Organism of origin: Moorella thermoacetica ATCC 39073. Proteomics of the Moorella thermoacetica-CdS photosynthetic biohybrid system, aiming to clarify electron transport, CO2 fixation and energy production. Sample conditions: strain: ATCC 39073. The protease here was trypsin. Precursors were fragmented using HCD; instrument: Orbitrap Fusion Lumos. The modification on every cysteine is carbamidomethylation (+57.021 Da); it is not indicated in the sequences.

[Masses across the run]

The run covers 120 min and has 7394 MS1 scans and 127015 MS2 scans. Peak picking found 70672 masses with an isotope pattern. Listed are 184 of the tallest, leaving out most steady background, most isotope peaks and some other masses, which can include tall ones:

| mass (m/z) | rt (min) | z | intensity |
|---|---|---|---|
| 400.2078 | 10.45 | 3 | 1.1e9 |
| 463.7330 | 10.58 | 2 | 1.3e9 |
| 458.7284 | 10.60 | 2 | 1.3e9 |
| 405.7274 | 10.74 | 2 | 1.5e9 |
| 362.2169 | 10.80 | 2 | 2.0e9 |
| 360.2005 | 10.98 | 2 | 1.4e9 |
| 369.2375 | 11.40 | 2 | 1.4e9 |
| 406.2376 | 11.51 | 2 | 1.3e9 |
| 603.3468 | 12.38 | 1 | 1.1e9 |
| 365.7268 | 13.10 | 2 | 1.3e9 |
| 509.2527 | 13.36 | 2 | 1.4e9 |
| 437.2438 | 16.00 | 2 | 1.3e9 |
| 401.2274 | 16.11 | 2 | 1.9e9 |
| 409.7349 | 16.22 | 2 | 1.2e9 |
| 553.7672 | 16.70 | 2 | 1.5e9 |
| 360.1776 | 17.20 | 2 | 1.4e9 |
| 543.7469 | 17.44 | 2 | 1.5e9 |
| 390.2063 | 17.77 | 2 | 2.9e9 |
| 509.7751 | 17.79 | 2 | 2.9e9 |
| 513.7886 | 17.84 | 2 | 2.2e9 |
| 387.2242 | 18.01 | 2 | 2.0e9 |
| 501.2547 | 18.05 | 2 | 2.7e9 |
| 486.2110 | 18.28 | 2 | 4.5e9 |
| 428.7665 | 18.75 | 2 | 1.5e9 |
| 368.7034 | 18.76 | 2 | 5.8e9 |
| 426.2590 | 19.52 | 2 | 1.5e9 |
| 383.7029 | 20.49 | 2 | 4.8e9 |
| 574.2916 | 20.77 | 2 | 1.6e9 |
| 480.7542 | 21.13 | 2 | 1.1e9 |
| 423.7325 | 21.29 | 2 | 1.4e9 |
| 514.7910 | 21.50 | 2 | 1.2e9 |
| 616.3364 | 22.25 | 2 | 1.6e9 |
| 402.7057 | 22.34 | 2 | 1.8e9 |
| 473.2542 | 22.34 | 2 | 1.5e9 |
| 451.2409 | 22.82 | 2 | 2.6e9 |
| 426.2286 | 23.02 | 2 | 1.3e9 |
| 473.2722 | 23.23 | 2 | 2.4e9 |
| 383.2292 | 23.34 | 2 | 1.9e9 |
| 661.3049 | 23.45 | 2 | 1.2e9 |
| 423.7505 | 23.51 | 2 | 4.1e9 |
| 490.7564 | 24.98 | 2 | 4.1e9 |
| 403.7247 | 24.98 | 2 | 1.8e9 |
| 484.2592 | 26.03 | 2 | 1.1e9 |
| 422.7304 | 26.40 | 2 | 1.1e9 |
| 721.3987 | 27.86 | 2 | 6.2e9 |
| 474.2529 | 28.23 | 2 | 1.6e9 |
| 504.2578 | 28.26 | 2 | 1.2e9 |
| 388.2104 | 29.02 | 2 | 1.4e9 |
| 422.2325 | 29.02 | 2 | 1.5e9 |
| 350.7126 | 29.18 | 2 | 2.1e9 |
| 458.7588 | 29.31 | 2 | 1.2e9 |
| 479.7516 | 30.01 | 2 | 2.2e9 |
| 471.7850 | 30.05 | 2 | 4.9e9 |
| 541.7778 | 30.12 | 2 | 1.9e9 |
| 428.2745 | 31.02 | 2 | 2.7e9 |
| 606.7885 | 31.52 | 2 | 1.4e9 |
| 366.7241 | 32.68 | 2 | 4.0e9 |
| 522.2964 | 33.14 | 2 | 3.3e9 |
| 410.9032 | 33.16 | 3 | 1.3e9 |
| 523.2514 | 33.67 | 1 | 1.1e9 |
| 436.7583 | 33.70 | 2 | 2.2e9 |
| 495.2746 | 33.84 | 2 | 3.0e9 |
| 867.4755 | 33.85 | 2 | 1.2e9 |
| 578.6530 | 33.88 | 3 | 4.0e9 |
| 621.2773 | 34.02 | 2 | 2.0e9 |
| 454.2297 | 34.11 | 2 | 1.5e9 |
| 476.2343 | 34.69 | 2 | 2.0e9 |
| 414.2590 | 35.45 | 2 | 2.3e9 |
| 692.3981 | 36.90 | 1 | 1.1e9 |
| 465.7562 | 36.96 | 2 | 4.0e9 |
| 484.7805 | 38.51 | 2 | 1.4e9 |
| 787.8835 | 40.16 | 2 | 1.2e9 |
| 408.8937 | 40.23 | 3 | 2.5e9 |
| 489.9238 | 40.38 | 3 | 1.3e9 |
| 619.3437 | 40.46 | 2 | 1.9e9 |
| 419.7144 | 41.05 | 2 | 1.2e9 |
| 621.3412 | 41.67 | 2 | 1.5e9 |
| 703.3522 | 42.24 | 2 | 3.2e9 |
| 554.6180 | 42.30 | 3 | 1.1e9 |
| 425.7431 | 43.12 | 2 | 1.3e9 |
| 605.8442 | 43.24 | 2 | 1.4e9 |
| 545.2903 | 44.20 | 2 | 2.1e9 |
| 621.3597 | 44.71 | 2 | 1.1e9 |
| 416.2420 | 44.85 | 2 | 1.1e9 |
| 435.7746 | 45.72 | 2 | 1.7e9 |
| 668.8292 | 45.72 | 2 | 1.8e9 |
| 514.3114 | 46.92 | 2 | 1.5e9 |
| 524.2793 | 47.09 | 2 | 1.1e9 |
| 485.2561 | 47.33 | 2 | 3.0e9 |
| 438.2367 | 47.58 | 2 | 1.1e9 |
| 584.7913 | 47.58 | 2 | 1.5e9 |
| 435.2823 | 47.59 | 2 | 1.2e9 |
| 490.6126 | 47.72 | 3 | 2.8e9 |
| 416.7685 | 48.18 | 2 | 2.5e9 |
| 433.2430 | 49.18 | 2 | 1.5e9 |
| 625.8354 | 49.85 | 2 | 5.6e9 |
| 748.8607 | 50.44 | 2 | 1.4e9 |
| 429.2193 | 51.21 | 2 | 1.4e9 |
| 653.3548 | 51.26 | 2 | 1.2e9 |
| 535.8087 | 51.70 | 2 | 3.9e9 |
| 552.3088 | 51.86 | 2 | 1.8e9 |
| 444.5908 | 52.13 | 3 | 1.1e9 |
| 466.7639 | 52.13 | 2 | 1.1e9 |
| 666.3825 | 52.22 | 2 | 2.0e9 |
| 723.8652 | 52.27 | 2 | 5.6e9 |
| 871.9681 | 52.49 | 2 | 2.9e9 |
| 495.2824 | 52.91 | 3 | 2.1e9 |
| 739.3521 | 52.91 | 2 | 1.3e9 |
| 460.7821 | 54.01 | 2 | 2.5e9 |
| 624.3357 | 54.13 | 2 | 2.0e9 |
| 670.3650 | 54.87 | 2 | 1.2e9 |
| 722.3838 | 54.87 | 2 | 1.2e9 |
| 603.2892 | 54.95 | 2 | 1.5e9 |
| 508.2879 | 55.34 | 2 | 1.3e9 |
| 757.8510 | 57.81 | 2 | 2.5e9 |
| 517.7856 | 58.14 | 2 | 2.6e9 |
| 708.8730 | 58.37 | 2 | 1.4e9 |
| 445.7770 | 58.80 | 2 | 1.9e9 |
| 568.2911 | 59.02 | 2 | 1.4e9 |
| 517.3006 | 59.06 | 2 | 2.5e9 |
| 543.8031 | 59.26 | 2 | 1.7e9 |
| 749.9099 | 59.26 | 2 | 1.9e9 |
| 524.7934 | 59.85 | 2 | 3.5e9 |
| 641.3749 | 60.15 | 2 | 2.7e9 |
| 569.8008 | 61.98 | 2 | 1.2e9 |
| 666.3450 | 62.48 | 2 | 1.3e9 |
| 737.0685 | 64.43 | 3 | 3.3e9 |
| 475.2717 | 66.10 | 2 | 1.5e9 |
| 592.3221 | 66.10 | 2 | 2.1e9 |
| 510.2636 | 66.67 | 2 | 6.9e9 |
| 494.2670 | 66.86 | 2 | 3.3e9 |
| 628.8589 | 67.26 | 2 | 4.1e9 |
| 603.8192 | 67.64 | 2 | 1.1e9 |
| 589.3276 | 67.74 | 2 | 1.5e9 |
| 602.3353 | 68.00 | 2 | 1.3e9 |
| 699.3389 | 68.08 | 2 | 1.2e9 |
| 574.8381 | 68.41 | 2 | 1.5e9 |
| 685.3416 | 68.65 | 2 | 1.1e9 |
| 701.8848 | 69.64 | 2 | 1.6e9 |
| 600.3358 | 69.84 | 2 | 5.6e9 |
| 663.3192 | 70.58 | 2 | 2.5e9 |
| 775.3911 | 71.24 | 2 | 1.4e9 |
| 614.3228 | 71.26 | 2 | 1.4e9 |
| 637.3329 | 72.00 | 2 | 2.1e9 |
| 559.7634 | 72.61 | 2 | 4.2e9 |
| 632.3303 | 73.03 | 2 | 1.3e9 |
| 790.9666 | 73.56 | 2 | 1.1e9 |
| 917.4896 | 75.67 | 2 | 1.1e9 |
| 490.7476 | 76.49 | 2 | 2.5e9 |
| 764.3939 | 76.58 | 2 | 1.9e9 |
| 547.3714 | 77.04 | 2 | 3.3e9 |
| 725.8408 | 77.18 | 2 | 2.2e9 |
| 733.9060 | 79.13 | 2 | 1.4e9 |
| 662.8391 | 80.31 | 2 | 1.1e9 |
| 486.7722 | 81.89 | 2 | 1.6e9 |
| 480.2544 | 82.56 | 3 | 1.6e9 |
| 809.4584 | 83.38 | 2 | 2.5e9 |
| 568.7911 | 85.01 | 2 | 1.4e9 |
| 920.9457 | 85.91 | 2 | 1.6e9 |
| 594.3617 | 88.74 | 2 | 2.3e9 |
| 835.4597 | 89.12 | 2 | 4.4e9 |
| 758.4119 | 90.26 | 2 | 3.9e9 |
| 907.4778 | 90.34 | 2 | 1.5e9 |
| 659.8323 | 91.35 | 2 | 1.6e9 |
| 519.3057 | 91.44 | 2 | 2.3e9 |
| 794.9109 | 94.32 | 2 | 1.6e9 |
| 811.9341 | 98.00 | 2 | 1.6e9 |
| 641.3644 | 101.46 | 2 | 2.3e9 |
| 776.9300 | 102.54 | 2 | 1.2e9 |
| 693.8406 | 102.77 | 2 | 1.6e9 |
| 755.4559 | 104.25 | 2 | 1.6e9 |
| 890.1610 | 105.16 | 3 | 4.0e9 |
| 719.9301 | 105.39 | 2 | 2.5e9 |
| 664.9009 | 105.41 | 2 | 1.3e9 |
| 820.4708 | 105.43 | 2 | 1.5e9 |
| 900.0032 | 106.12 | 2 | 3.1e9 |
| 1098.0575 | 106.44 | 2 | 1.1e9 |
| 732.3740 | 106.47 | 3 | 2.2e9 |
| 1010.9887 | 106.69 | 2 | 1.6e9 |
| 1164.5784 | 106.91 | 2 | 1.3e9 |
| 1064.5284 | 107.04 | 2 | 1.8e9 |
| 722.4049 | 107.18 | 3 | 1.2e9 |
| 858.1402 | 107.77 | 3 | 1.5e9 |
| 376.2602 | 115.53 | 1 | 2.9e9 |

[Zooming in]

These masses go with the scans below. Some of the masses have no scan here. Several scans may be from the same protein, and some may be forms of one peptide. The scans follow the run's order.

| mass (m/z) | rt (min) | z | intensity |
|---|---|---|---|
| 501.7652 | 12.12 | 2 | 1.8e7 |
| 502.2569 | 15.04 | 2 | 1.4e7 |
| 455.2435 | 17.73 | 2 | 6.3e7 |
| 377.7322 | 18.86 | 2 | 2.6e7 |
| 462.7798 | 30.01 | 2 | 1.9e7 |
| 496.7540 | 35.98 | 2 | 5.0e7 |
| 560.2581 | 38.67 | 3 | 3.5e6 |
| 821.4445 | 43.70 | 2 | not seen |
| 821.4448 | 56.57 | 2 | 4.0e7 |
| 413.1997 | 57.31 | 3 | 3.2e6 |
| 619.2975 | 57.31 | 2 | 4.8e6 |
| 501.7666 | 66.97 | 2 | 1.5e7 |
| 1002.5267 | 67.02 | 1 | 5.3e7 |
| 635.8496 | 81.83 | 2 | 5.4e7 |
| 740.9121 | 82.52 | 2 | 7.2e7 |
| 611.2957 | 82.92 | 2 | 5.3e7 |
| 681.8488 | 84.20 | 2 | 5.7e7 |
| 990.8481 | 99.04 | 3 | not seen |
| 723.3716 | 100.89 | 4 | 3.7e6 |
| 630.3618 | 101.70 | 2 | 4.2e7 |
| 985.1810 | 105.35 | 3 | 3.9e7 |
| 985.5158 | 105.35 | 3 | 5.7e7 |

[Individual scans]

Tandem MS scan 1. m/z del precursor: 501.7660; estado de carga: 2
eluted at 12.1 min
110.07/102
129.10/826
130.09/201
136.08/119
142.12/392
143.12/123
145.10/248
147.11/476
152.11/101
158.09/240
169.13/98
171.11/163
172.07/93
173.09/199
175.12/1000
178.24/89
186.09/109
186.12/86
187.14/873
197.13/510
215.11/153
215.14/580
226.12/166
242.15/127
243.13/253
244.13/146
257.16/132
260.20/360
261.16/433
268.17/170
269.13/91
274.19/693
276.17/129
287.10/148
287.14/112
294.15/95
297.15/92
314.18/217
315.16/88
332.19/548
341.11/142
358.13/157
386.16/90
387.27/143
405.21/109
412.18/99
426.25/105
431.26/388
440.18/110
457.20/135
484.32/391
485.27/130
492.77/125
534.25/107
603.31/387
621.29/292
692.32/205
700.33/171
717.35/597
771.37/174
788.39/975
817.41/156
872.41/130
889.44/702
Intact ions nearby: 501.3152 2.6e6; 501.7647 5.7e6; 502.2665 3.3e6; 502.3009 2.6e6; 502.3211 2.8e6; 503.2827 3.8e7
Fragment matches:
y1-H2O	129.10
y1-NH3	130.09
internal VA-CO	143.12
internal TA-CO	145.10
y1	147.11
internal AN-CO	158.09
internal VA	171.11
internal NG	172.07
internal TA	173.09
internal AN	186.09
a2	187.14
b2-H2O	197.13
b2	215.14
y2-NH3	244.13
y2	261.16
b3-H2O	268.17
internal TAN-H2O	269.13
internal NGD	287.10
internal TAN	287.14
y3-H2O	314.18
y3-NH3	315.16
y3	332.19
internal ANGD	358.13
internal NGDV	386.16
y4	431.26
y6	603.31
y7-NH3	700.33
y7	717.35
y8-NH3	771.37
y8	788.39
y9-NH3	872.41
y9	889.44
Shortlist: {"ITANGDVANK": "99%"}

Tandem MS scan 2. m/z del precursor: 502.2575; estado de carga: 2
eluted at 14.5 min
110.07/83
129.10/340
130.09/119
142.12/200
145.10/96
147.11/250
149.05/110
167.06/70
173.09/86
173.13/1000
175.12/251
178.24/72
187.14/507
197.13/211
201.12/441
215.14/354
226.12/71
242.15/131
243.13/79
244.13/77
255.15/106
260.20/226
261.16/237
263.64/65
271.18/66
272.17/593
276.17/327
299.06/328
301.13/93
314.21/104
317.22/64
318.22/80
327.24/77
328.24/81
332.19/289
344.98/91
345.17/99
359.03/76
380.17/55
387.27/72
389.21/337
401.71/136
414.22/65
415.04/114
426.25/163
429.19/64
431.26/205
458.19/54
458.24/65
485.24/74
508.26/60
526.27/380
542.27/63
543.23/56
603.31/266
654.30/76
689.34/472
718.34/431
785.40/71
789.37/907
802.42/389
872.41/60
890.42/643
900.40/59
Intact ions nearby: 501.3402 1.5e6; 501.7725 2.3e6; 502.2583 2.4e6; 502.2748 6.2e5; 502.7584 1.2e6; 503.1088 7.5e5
Compared with scan 1, the neutral mass is about 0.98 Da heavier. The peaks in common include scan 1's b2, y1, y2, y3, y4 and y6. Shifted by that mass: scan 1's y7 to 718.34, y8 to 789.37, y9 to 890.42.
Fragment matches:
y1-H2O	129.10
y1-NH3	130.09
y1	147.11
a2	187.14
b2-H2O	197.13
b2	215.14
y2-NH3	244.13
y2	261.16
y3	332.19
y4	431.26
y6	603.31
y7	718.34
y8	789.37
y9-H2O	872.41
y9	890.42
Shortlist: {"ITAN(deam)GDVANK": "99%"}

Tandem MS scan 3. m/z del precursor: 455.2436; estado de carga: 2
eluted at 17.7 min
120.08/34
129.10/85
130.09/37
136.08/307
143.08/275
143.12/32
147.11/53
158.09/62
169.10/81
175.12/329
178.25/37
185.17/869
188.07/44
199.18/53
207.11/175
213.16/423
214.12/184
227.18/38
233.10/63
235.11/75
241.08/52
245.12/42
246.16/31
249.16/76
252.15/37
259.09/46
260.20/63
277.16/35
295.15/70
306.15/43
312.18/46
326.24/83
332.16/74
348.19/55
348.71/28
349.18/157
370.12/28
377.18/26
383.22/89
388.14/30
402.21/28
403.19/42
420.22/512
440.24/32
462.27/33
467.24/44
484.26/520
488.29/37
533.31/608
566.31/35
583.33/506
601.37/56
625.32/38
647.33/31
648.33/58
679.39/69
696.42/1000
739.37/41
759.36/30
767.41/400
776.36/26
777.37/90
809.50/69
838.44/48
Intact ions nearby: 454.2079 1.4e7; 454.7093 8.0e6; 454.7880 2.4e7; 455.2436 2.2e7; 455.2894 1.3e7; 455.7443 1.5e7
Fragment matches:
imm(Y)	136.08
b2	143.08
y1-NH3	158.09
y1	175.12
b3	214.12
y2-NH3	245.12
internal AAY	306.15
y3-NH3	332.16
internal AYL	348.19
y3	349.18
b4	377.18
y4-H2O	402.21
y4-NH3	403.19
y4	420.22
y5	533.31
y7	767.41
y8	838.44
Shortlist: {"AAAYLASSR": "99%"}

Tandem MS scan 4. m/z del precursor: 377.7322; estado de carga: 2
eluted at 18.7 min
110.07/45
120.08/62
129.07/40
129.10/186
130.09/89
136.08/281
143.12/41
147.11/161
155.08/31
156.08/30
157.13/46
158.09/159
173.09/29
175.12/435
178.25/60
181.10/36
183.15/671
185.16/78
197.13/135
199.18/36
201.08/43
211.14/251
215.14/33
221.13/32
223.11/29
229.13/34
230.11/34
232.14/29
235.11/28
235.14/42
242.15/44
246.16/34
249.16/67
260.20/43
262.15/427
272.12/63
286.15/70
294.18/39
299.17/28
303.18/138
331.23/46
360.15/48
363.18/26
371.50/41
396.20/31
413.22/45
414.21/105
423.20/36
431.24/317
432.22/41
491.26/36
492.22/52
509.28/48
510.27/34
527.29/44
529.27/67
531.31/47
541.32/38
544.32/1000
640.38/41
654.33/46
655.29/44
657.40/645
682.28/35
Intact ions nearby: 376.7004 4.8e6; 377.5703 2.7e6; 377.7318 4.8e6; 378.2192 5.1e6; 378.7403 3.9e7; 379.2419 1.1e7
Fragment matches:
internal GA	129.07
y1-NH3	158.09
y1	175.12
a2	183.15
b2	211.14
y2-NH3	229.13
internal LQ	242.15
y2	246.16
y3-NH3	286.15
internal LQG	299.17
y3	303.18
y4-H2O	413.22
y4-NH3	414.21
y4	431.24
y5-NH3	527.29
y5	544.32
y6-NH3	640.38
y6	657.40
Shortlist: {"PLLQGAR": "99%"}

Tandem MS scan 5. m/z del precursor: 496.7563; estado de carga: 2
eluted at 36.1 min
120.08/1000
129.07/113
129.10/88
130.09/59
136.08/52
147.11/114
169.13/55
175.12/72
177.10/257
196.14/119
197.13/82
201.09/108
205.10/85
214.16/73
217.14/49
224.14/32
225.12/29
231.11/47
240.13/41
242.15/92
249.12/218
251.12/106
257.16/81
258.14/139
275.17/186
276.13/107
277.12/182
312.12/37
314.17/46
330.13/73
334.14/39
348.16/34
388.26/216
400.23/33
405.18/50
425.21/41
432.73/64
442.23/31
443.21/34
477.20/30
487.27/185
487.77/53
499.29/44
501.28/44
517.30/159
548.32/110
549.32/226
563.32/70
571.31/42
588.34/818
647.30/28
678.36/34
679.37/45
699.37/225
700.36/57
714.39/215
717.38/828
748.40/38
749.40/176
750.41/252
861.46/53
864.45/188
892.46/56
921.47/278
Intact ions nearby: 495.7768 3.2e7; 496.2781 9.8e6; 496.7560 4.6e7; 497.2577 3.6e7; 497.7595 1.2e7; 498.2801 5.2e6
Fragment matches:
imm(F)	120.08
b2	129.07
y1-H2O	129.10
y1-NH3	130.09
y1	147.11
internal GF-CO	177.10
internal EA	201.09
internal GF	205.10
internal LQ-CO	214.16
internal LQ	242.15
internal FE-CO	249.12
y2-H2O	257.16
y2-NH3	258.14
y2	275.17
b3	276.13
internal FE	277.12
internal EAE-H2O	312.12
internal EAE	330.13
internal GFE	334.14
internal FEA	348.16
y3	388.26
b4	405.18
y7²⁺	432.73
internal AELQ	442.23
internal EAEL	443.21
internal FEAE	477.20
y4-H2O	499.29
y4	517.30
y5-NH3	571.31
y5	588.34
y6-H2O	699.37
y6-NH3	700.36
y6	717.38
y7	864.45
y8	921.47
Shortlist: {"AGFEAELQK": "99%"}

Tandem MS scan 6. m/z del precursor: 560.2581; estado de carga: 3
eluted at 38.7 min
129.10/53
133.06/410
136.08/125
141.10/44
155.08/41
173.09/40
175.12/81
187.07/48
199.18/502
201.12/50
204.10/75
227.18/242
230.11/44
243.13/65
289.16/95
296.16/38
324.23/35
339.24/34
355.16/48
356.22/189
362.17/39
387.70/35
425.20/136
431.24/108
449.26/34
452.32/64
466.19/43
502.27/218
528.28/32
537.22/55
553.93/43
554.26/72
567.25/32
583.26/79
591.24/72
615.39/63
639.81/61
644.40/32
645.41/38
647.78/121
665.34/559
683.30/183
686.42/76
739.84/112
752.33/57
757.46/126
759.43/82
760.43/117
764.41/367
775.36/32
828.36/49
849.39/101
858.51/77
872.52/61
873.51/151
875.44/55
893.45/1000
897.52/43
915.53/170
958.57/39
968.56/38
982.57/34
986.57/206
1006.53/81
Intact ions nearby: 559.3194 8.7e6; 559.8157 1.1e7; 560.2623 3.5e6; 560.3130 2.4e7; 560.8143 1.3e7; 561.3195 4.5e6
Fragment matches:
a2	173.09
y1	175.12
b3-H2O	296.16
y3	466.19
y9²⁺	591.24
y10²⁺	647.78
y11²⁺	683.30
y12²⁺	739.84
y13²⁺	775.36
Shortlist: {"EALAIRDEDEAMCR": "90%"}
Probable second peptide in the scan: IIEVYAANAR, 2+, precursor 560.31. Ions: b2 227.18, b3 356.22, y4 431.24, y5 502.27, y6 665.34, b7 760.43, y7 764.41, y8 893.45, y9 1006.53

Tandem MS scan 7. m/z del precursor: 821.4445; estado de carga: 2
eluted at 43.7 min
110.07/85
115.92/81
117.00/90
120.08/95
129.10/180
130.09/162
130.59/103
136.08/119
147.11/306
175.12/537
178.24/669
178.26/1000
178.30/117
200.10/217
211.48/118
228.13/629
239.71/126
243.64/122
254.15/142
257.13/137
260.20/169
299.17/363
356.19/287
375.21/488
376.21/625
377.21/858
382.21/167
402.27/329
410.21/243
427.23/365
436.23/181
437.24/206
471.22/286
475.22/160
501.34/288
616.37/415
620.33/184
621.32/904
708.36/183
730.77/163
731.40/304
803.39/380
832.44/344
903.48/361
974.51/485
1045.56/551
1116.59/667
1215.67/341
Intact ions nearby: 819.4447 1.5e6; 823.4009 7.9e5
Fragment matches:
y1-H2O	129.10
y1-NH3	130.09
y1	147.11
internal QA	200.10
b2	228.13
internal QQ	257.13
y2	260.20
internal QAV	299.17
b3	356.19
y4	402.27
b4-NH3	410.21
b4	427.23
y5	501.34
y6	616.37
y7	731.40
y8	832.44
y9	903.48
y10	974.51
y11	1045.56
y12	1116.59
y13	1215.67
Shortlist: {"VQQAVAAAATDDVAALK": "99%"}

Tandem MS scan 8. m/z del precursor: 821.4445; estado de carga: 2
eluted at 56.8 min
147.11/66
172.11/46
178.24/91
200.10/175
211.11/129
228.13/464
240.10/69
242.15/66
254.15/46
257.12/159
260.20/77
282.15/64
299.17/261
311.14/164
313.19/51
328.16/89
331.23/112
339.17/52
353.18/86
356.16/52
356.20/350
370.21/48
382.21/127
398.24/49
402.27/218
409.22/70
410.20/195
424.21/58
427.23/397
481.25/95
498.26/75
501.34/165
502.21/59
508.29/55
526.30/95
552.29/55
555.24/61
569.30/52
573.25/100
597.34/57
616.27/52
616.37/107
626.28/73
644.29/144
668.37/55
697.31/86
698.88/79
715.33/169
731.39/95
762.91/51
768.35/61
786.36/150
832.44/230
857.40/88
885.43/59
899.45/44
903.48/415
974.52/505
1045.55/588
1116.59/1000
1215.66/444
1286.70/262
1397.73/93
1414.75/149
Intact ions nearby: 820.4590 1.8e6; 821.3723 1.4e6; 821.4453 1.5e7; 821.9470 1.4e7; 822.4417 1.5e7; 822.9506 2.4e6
The same precursor as scan 7, but 13 min later. Recurring here: scan 7's y6, y7, y8, y9, y10, y11, y12 and y13.
Fragment matches:
y1	147.11
internal QA-CO	172.11
internal QA	200.10
b2-NH3	211.11
b2	228.13
internal AVA	242.15
internal QQ	257.12
y2	260.20
internal QAV	299.17
internal AVAA	313.19
internal QQA	328.16
y3	331.23
b3-NH3	339.17
b3	356.20
internal QAVA	370.21
y4	402.27
b4-H2O	409.22
b4-NH3	410.20
b4	427.23
y5	501.34
b5-H2O	508.29
b5	526.30
b6	597.34
y6	616.37
b7	668.37
y15-H2O²⁺	698.88
y7	731.39
y16-H2O²⁺	762.91
y8	832.44
y9	903.48
y10	974.52
y11	1045.55
y12	1116.59
y13	1215.66
y14	1286.70
y15-NH3	1397.73
y15	1414.75
Shortlist: {"VQQAVAAAATDDVAALK": "99%"}

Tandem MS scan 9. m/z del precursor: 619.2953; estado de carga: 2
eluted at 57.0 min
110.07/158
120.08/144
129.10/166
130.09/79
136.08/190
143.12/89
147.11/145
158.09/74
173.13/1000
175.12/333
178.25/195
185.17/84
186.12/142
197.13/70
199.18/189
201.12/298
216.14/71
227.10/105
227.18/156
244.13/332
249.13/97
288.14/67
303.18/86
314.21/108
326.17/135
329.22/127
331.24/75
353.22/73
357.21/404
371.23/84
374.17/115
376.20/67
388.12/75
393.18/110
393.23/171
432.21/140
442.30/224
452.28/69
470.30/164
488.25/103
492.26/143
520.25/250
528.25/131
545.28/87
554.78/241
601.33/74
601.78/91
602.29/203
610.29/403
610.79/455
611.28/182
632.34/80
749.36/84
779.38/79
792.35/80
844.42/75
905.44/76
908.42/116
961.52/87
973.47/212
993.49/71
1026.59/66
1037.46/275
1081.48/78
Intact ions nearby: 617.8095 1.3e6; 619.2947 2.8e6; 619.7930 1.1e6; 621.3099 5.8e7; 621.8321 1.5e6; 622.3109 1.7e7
Fragment matches:
y1-H2O	129.10
y1-NH3	130.09
y1	147.11
a2	173.13
b2	201.12
y3-NH3	314.21
y3	331.24
precursor-H2O²⁺	610.29
precursor-H2O²⁺ M+1	610.79
y5	632.34
y6	779.38
y7-CH4SO	844.42
y7	908.42
y8-CH4SO	973.47
y8	1037.46
Shortlist: {"TVEEM(ox)WDAIK": "99%"}

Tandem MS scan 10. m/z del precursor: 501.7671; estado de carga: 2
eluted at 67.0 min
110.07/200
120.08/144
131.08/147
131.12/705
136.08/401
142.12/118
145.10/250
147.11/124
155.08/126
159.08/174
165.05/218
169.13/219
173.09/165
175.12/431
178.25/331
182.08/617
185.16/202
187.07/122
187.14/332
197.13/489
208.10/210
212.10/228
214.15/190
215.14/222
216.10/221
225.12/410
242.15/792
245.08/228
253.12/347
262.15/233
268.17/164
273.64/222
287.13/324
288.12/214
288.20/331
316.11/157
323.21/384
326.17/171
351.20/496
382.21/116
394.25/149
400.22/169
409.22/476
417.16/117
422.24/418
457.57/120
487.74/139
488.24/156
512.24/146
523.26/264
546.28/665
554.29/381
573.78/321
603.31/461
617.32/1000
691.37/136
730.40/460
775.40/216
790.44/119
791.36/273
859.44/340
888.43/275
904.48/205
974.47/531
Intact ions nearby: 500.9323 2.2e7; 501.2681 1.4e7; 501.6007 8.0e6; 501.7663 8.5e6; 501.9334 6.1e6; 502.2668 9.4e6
Same precursor as scan 1, but 55 min later. The peaks in common include that scan's b2, y1 and y6.
Fragment matches:
y1	147.11
a2	187.14
b2-H2O	197.13
b2	215.14
b3-H2O	268.17
y5²⁺	273.64
b4-H2O	382.21
b4	400.22
y5	546.28
y6	603.31
Shortlist: {"ITANGDVANK": "85%"}
Probable second peptide in the scan: LQLTADELAHFSR, 3+, precursor 500.93. Ions: y1 175.12, b2 242.15, y2 262.15, y3 409.22, y5 617.32, y6 730.40, y7 859.44, y8 974.47

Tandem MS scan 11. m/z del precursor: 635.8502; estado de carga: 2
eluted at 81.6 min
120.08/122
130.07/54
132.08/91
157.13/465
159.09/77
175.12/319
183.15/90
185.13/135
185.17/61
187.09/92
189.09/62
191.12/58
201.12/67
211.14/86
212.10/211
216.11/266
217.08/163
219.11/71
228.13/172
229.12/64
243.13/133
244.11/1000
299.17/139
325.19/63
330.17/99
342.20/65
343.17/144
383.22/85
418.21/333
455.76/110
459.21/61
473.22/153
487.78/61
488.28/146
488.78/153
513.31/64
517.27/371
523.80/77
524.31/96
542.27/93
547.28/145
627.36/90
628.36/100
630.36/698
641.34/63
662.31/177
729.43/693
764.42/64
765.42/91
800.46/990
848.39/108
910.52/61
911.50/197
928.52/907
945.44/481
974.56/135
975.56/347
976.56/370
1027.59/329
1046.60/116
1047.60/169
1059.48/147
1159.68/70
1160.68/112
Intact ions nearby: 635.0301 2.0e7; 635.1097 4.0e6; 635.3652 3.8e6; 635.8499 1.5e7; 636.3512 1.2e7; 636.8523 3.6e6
Fragment matches:
imm(W)	159.09
y1	175.12
a2	216.11
internal VQ	228.13
b2	244.11
internal VQA	299.17
y3-H2O	343.17
y4	418.21
y9-H2O²⁺	455.76
y5	517.27
b5	542.27
y6	630.36
b6	641.34
y7	729.43
y8	800.46
b9	910.52
y9-NH3	911.50
y9	928.52
y10	1027.59
Shortlist: {"GWVQAVIVGADR": "99%"}

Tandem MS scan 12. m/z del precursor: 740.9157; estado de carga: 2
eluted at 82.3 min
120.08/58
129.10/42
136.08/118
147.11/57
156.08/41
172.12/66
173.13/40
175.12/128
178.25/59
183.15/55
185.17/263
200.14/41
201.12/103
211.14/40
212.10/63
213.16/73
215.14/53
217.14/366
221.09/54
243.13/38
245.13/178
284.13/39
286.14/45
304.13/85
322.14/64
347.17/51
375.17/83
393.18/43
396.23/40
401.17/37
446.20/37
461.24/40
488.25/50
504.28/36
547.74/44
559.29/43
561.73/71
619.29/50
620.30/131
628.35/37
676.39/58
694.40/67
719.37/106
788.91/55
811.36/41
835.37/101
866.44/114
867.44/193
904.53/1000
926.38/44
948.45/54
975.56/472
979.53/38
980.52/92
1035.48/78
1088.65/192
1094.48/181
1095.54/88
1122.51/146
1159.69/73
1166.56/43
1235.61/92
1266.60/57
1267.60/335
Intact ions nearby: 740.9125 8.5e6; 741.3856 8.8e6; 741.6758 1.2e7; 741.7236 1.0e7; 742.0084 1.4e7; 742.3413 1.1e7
Fragment matches:
imm(Y)	136.08
y1	175.12
b2	221.09
b3-H2O	304.13
b3	322.14
b4-H2O	375.17
b4	393.18
b5-H2O	488.25
b6-H2O	559.29
y6-H2O	676.39
y6	694.40
y8	904.53
y9	975.56
y10	1088.65
y11	1159.69
Shortlist: {"YGTALAPIYTLAAR": "99%"}
Probable second peptide in the scan: MLLSSLTDDELDK, 2+, precursor 740.36. Ions: y1 147.11, b2 245.13, y5 619.29, y7 835.37, y8 948.45, y9 1035.48, y10 1122.51, y11 1235.61

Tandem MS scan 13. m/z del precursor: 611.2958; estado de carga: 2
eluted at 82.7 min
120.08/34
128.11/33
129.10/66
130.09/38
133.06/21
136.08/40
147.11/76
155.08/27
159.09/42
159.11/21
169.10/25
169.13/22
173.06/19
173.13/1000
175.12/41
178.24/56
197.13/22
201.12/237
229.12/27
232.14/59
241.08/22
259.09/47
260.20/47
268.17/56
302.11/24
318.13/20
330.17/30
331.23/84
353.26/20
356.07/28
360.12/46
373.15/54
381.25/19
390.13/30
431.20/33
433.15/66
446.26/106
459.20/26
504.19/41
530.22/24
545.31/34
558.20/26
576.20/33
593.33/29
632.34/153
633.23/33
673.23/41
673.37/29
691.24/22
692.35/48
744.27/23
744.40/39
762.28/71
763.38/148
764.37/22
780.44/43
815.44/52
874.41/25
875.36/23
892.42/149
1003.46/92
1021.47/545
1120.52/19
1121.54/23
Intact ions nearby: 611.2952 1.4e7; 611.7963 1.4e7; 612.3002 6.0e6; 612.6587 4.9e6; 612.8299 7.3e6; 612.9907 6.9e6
Against scan 9, this peptide measures about 16.00 Da lighter. Recurring here: that scan's b2, y1, y3 and y5. Shifted by that mass: that scan's y6 to 763.38, y7 to 892.42, y8 to 1021.47.
Fragment matches:
y1-H2O	129.10
y1-NH3	130.09
y1	147.11
imm(W)	159.09
a2	173.13
b2	201.12
internal VE	229.12
internal EE-H2O	241.08
internal EE	259.09
y2	260.20
internal MW	318.13
b3	330.17
y3	331.23
internal WDA	373.15
internal EEM	390.13
internal MWD	433.15
y4	446.26
internal MWDA	504.19
y5	632.34
y6	763.38
y7-H2O	874.41
y7	892.42
y8-H2O	1003.46
y8	1021.47
Shortlist: {"TVEEMWDAIK": "99%"}

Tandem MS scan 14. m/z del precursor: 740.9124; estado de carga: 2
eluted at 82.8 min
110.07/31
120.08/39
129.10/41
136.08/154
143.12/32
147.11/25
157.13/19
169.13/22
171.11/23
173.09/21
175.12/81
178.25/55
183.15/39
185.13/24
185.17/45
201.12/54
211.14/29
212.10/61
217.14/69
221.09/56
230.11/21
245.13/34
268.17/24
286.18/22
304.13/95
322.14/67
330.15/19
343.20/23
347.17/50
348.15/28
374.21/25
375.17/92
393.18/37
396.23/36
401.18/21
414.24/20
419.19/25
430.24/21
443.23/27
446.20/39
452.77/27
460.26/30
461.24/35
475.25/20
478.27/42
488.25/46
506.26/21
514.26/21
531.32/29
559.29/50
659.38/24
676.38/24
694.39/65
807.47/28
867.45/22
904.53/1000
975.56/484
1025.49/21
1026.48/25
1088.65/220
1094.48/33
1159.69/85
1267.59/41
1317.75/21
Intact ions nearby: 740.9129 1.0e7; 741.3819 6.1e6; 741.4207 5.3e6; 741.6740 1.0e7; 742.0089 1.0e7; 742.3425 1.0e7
The same precursor as scan 12 and at about the same time. Recurring here: scan 12's b3, b4, y1, y6, y8, y9, y10 and y11.
Fragment matches:
imm(Y)	136.08
internal AL-CO	157.13
internal TA	173.09
y1	175.12
internal PI-CO	183.15
internal AL	185.13
internal PI	211.14
internal GTA-H2O	212.10
b2	221.09
internal GTA	230.11
internal TAL-H2O	268.17
internal TAL	286.18
b3-H2O	304.13
b3	322.14
internal GTAL	343.20
internal PIY	374.21
b4-H2O	375.17
b4	393.18
y8²⁺	452.77
internal PIYT	475.25
a5	478.27
b5-H2O	488.25
b5	506.26
b6-H2O	559.29
y13²⁺	659.38
y6-H2O	676.38
y6	694.39
y7	807.47
y8	904.53
y9	975.56
y10	1088.65
y11	1159.69
y13	1317.75
Shortlist: {"YGTALAPIYTLAAR": "99%"}

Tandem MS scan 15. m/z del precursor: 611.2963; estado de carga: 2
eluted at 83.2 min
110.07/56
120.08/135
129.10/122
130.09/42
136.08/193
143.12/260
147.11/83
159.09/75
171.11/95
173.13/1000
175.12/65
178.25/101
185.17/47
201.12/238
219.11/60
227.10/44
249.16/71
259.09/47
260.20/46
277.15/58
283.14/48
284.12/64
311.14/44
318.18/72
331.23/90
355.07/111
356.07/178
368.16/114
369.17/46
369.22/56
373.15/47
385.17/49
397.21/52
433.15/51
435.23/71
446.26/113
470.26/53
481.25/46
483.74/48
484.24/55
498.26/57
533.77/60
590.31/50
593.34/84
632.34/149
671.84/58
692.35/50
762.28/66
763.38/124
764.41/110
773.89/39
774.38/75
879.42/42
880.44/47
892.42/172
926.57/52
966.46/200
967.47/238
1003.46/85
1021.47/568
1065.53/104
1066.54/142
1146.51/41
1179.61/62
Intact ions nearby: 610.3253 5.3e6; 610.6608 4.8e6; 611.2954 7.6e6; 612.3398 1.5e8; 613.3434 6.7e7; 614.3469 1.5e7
Same precursor as scan 13. Recurring here: scan 13's y1, y2, y3, y4, y5, y6, y7 and y8.
Fragment matches:
y1-H2O	129.10
y1-NH3	130.09
y1	147.11
imm(W)	159.09
a2	173.13
b2	201.12
internal EE	259.09
y2	260.20
y3	331.23
internal WDA	373.15
internal MWD	433.15
y4	446.26
y5	632.34
y6	763.38
y7	892.42
y8-H2O	1003.46
y8	1021.47
Shortlist: {"TVEEMWDAIK": "99%"}
Probable second peptide in the scan: GILGFYLVSDGGSKPYR, 3+, precursor 610.32. Ions: b2 171.11, y1 175.12, y3 435.23, y7 764.41, y9 966.46, y10 1065.53, b12 1179.61

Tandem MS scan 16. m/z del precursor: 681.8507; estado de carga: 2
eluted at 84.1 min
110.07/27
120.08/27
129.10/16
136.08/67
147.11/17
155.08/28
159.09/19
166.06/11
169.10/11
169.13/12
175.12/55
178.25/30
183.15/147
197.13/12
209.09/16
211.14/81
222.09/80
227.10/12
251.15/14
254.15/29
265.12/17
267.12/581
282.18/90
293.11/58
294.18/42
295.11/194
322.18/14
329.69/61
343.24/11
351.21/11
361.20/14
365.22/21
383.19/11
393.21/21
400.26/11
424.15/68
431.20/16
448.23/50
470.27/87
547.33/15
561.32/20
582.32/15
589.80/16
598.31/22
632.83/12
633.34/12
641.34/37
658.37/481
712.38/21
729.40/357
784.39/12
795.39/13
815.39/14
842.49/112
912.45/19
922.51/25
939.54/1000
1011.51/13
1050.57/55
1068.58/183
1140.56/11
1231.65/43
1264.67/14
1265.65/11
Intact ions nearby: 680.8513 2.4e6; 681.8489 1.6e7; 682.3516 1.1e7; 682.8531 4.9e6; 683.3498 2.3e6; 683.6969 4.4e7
Fragment matches:
imm(Y)	136.08
imm(W)	159.09
internal AP	169.10
y1	175.12
internal PI-CO	183.15
internal EP-H2O	209.09
internal PI	211.14
internal EP	227.10
internal YE-CO	265.12
a2	267.12
internal PIA	282.18
internal YE	293.11
b2	295.11
y5²⁺	329.69
y2	361.20
b3	424.15
y3-NH3	431.20
y3	448.23
y8²⁺	470.27
y4	561.32
y5-NH3	641.34
y5	658.37
y6-NH3	712.38
y6	729.40
y7	842.49
y8-NH3	922.51
y8	939.54
y9-H2O	1050.57
y9	1068.58
y10	1231.65
Shortlist: {"MYEPIAPISWR": "99%"}

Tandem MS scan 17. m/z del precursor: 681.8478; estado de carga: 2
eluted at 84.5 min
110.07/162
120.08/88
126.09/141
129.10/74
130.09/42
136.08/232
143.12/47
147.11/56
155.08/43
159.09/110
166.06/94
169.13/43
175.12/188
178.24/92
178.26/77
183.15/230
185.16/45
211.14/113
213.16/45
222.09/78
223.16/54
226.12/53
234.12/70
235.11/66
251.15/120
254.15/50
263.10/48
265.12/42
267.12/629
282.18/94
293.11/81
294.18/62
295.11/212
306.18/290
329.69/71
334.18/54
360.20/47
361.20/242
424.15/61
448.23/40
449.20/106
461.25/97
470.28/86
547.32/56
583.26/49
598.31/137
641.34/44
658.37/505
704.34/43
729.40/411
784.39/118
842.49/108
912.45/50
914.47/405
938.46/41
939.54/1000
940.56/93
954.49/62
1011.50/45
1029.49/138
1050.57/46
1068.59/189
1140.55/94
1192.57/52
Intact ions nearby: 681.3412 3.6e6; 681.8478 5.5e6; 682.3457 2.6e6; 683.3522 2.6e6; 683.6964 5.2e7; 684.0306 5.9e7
Same precursor as scan 16 and at about the same time. Recurring here: that scan's y3, y5, y5²⁺, y6, y7, y8, y8²⁺ and y9.
Fragment matches:
imm(Y)	136.08
imm(W)	159.09
y1	175.12
internal PI-CO	183.15
internal PI	211.14
internal YE-CO	265.12
a2	267.12
internal PIA	282.18
internal YE	293.11
b2	295.11
y5²⁺	329.69
y2	361.20
b3	424.15
y3	448.23
y8²⁺	470.28
y5-NH3	641.34
y5	658.37
y6	729.40
y7	842.49
y8	939.54
y9-H2O	1050.57
y9	1068.59
Shortlist: {"MYEPIAPISWR": "99%"}
Probable second peptide in the scan: IHDFINYGEGLWHTGQR, 3+, precursor 681.67. Ions: b2 251.15, y3 360.20, y4 461.25, y5 598.31, y6 784.39, y8 954.49, y10 1140.55

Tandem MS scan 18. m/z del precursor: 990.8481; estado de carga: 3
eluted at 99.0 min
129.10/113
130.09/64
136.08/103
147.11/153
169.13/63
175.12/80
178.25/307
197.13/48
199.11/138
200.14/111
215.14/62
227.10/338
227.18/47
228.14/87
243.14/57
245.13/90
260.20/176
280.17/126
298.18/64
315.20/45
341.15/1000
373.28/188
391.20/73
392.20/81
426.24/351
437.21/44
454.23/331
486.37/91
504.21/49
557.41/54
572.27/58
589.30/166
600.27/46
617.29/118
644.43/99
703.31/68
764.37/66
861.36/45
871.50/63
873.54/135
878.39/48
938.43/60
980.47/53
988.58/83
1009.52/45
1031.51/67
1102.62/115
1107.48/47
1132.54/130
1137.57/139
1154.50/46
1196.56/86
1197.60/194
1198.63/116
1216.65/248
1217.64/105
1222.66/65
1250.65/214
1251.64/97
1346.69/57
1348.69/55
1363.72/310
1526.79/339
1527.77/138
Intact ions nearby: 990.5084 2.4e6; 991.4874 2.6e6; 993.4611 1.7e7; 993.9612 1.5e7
Fragment matches:
y1	175.12
b2-H2O	197.13
b2	215.14
b3-H2O	298.18
y9	980.47
b8	1009.52
y10-CH4SO	1031.51
y11-CH4SO	1132.54
b10	1137.57
y11	1196.56
a11	1222.66
b11	1250.65
Shortlist: {"LTTWELHQAGIPVTLITDNM(ox)AATVMAR selected as M+1": "55%", "LTTWELHQAGIPVTLITDNMAATVM(ox)AR selected as M+1": "35%"}
Same sequence; the site is what is uncertain.

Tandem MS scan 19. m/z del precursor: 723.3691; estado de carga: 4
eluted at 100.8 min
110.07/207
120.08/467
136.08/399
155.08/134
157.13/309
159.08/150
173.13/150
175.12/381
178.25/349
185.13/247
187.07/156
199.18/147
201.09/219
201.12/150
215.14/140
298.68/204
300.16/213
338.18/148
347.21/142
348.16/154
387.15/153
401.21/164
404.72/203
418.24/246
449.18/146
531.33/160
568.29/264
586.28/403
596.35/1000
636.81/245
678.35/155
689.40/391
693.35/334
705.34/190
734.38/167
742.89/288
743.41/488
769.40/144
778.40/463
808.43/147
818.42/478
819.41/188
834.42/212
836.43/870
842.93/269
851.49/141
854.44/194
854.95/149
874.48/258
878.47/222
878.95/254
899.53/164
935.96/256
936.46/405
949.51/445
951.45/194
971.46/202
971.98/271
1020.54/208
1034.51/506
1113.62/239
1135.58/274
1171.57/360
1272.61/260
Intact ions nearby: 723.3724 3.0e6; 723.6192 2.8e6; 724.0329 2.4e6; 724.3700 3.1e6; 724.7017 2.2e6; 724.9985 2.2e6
Fragment matches:
imm(H)	110.07
a2	157.13
internal AS	159.08
internal SL-CO	173.13
y1	175.12
b2	185.13
internal GE	187.07
internal AE	201.09
internal SL	201.12
internal LT	215.14
internal IGE	300.16
y3	347.21
internal ADAE	387.15
y4-NH3	401.21
y4	418.24
y5	531.33
b12²⁺	568.29
y11²⁺	586.28
y12²⁺	636.81
y7	689.40
y13²⁺	693.35
b8-H2O	705.34
y14-NH3²⁺	734.38
y14²⁺	742.89
y8-NH3	743.41
y15-H2O²⁺	769.40
y15²⁺	778.40
a9	808.43
b9-H2O	818.42
y16-NH3²⁺	834.42
b9	836.43
y16²⁺	842.93
y9	874.48
y18²⁺	935.96
y18²⁺ M+1	936.46
b10	949.51
y19²⁺	971.46
b11	1020.54
y10	1034.51
b12	1135.58
y11	1171.57
y12	1272.61
Shortlist: {"AIGEHGASLLADAEAVLTHCNAGTLATAR": "99%"}

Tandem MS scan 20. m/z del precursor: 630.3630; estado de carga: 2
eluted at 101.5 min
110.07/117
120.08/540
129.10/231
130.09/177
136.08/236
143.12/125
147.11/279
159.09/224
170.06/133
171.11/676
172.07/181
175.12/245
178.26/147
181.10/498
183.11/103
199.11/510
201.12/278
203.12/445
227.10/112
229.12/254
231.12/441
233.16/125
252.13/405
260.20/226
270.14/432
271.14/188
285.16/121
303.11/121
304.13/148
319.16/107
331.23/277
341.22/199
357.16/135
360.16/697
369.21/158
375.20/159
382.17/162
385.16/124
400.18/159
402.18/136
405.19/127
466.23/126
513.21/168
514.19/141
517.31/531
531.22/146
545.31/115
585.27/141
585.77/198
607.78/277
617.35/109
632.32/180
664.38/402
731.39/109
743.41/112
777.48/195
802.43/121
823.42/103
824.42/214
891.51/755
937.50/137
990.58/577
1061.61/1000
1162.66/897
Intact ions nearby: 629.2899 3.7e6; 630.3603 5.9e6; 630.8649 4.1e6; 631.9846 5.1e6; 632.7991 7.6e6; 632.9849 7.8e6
Fragment matches:
imm(F)	120.08
y1-H2O	129.10
y1-NH3	130.09
y1	147.11
imm(W)	159.09
a2	171.11
b2-H2O	181.10
b2	199.11
b3-H2O	252.13
y2	260.20
b3	270.14
internal AVN	285.16
y3	331.23
a4	341.22
b4	369.21
internal NLF	375.20
internal FWA	405.19
b5-NH3	466.23
y4	517.31
y5	664.38
b7	743.41
y7	891.51
y8	990.58
y9	1061.61
y10	1162.66
Shortlist: {"PTAVNLFWALK": "99%"}

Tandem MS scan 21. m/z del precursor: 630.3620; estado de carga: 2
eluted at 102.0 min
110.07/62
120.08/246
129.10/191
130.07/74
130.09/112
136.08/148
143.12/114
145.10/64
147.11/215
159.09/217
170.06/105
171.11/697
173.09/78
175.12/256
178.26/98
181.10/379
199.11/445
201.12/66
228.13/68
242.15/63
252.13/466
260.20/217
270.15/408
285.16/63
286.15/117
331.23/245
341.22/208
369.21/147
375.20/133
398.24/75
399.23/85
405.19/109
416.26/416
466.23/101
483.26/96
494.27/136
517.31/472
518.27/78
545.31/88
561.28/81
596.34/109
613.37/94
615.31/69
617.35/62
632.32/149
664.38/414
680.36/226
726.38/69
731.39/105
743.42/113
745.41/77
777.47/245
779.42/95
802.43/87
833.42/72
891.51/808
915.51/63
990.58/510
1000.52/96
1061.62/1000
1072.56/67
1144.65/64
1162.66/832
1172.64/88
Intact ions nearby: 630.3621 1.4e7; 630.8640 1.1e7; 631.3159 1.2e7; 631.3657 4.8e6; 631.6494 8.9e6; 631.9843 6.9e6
The same precursor as scan 20. Shared peaks include scan 20's y2, y3, y4, y5, y7, y8, y9 and y10.
Fragment matches:
imm(F)	120.08
y1-H2O	129.10
y1-NH3	130.09
internal TA-CO	145.10
y1	147.11
imm(W)	159.09
a2	171.11
internal TA	173.09
b2-H2O	181.10
b2	199.11
internal NL	228.13
a3	242.15
b3-H2O	252.13
y2	260.20
b3	270.15
internal AVN	285.16
y3	331.23
a4	341.22
b4	369.21
internal NLF	375.20
internal AVNL	398.24
internal FWA	405.19
b5-NH3	466.23
b5	483.26
y4	517.31
internal NLFW	561.28
b6	596.34
y5	664.38
b7-NH3	726.38
y6	777.47
y7	891.51
y8	990.58
b9	1000.52
y9	1061.62
y10-H2O	1144.65
y10	1162.66
Shortlist: {"PTAVNLFWALK": "99%"}

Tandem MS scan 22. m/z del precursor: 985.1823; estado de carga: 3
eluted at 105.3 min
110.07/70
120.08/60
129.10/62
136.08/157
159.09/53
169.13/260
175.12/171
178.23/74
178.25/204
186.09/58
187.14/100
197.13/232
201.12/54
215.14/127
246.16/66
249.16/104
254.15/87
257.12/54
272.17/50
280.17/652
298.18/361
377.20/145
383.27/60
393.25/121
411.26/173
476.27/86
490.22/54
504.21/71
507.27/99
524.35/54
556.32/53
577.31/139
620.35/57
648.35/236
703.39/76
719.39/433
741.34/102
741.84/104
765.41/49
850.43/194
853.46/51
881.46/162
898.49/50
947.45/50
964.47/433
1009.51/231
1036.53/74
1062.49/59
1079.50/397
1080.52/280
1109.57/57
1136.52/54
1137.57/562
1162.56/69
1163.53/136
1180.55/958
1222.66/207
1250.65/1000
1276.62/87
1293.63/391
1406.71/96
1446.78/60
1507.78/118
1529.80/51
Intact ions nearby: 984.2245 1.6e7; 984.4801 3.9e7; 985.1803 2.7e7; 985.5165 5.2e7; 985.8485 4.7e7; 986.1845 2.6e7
Fragment matches:
imm(H)	110.07
imm(W)	159.09
y1	175.12
a2	187.14
b2-H2O	197.13
internal VT	201.12
b2	215.14
y2	246.16
internal QAG	257.12
b3-H2O	298.18
y3	377.20
internal IPVT	411.26
y4	476.27
internal PVTLI	524.35
y5	577.31
y6	648.35
y7	719.39
b14-H2O²⁺	765.41
y8	850.43
a7	853.46
b7	881.46
y9-NH3	947.45
y9	964.47
b8	1009.51
y10	1079.50
b20-NH3²⁺	1109.57
b10	1137.57
y11-NH3	1163.53
y11	1180.55
a11	1222.66
b11	1250.65
y12	1293.63
y13	1406.71
b13	1446.78
Shortlist: {"LTTWELHQAGIPVTLITDNMAATVMAR": "99%"}

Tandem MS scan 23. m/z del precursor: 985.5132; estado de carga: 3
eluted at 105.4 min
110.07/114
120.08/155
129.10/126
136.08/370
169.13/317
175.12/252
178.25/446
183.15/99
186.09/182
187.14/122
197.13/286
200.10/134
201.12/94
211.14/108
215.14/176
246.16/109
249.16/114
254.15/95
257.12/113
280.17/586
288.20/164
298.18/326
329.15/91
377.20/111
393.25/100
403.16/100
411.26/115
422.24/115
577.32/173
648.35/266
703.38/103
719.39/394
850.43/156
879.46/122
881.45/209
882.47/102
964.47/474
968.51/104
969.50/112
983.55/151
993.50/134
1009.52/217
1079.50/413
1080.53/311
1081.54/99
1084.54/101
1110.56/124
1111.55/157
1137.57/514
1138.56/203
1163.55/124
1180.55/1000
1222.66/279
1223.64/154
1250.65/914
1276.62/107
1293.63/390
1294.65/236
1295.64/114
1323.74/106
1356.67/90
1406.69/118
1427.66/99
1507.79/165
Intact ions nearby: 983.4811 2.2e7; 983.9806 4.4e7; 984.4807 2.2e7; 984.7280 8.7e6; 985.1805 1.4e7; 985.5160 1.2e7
Fragment matches:
imm(H)	110.07
y1	175.12
internal IP-CO	183.15
a2	187.14
b2-H2O	197.13
internal QA	200.10
internal VT	201.12
internal IP	211.14
b2	215.14
y2	246.16
internal QAG	257.12
b3-H2O	298.18
y3	377.20
internal IPVT	411.26
y5	577.32
y6	648.35
y7	719.39
y8	850.43
b7	881.45
y9	964.47
b8	1009.52
y10	1079.50
b10	1137.57
y11	1180.55
a11	1222.66
b11	1250.65
y12	1293.63
Shortlist: {"LTTWELHQAGIPVTLITDNMAATVMAR selected as M+1": "99%"}

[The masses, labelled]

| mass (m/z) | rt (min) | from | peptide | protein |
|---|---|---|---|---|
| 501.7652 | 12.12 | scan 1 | ITANGDVANK | drdI |
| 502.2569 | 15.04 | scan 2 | ITAN(deam)GDVANK | drdI |
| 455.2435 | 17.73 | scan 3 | AAAYLASSR | drdI |
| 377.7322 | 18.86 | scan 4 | PLLQGAR | drdI |
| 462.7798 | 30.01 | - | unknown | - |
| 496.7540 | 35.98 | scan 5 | AGFEAELQK | drdI |
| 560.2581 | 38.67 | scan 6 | EALAIRDEDEAMCR | drdI |
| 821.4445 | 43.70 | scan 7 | VQQAVAAAATDDVAALK | drdI |
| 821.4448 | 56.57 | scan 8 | VQQAVAAAATDDVAALK | drdI |
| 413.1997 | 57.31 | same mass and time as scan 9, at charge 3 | TVEEM(ox)WDAIK | drdI |
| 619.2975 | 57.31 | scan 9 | TVEEM(ox)WDAIK | drdI |
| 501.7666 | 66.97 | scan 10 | ITANGDVANK | drdI |
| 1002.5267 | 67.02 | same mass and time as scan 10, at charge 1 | ITANGDVANK | drdI |
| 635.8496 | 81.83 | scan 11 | GWVQAVIVGADR | drdI |
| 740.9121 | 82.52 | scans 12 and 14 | YGTALAPIYTLAAR | drdI |
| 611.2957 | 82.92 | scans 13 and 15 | TVEEMWDAIK | drdI |
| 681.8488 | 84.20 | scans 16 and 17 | MYEPIAPISWR | drdI |
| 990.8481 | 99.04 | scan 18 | LTTWELHQAGIPVTLITDNM(ox)AATVMAR selected as M+1 (site uncertain) | drdI |
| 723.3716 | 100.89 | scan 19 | AIGEHGASLLADAEAVLTHCNAGTLATAR | drdI |
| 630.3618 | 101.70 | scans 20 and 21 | PTAVNLFWALK | drdI |
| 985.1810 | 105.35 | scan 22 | LTTWELHQAGIPVTLITDNMAATVMAR | drdI |
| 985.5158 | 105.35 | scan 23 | LTTWELHQAGIPVTLITDNMAATVMAR selected as M+1 | drdI |

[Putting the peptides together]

- Scans 1, 2, 3, 4, 5, 6, 7, 8, 9, 10, 11, 12, 13, 14, 15, 16, 17, 18, 19, 20, 21, 22 and 23: 13 peptides of 5-deoxyribose 1-phosphate isomerase (drdI, Q2RKL8). These scans cover residues 1-11, 34-43, 74-102, 104-120, 126-182 and 195-250 of its 351 residues.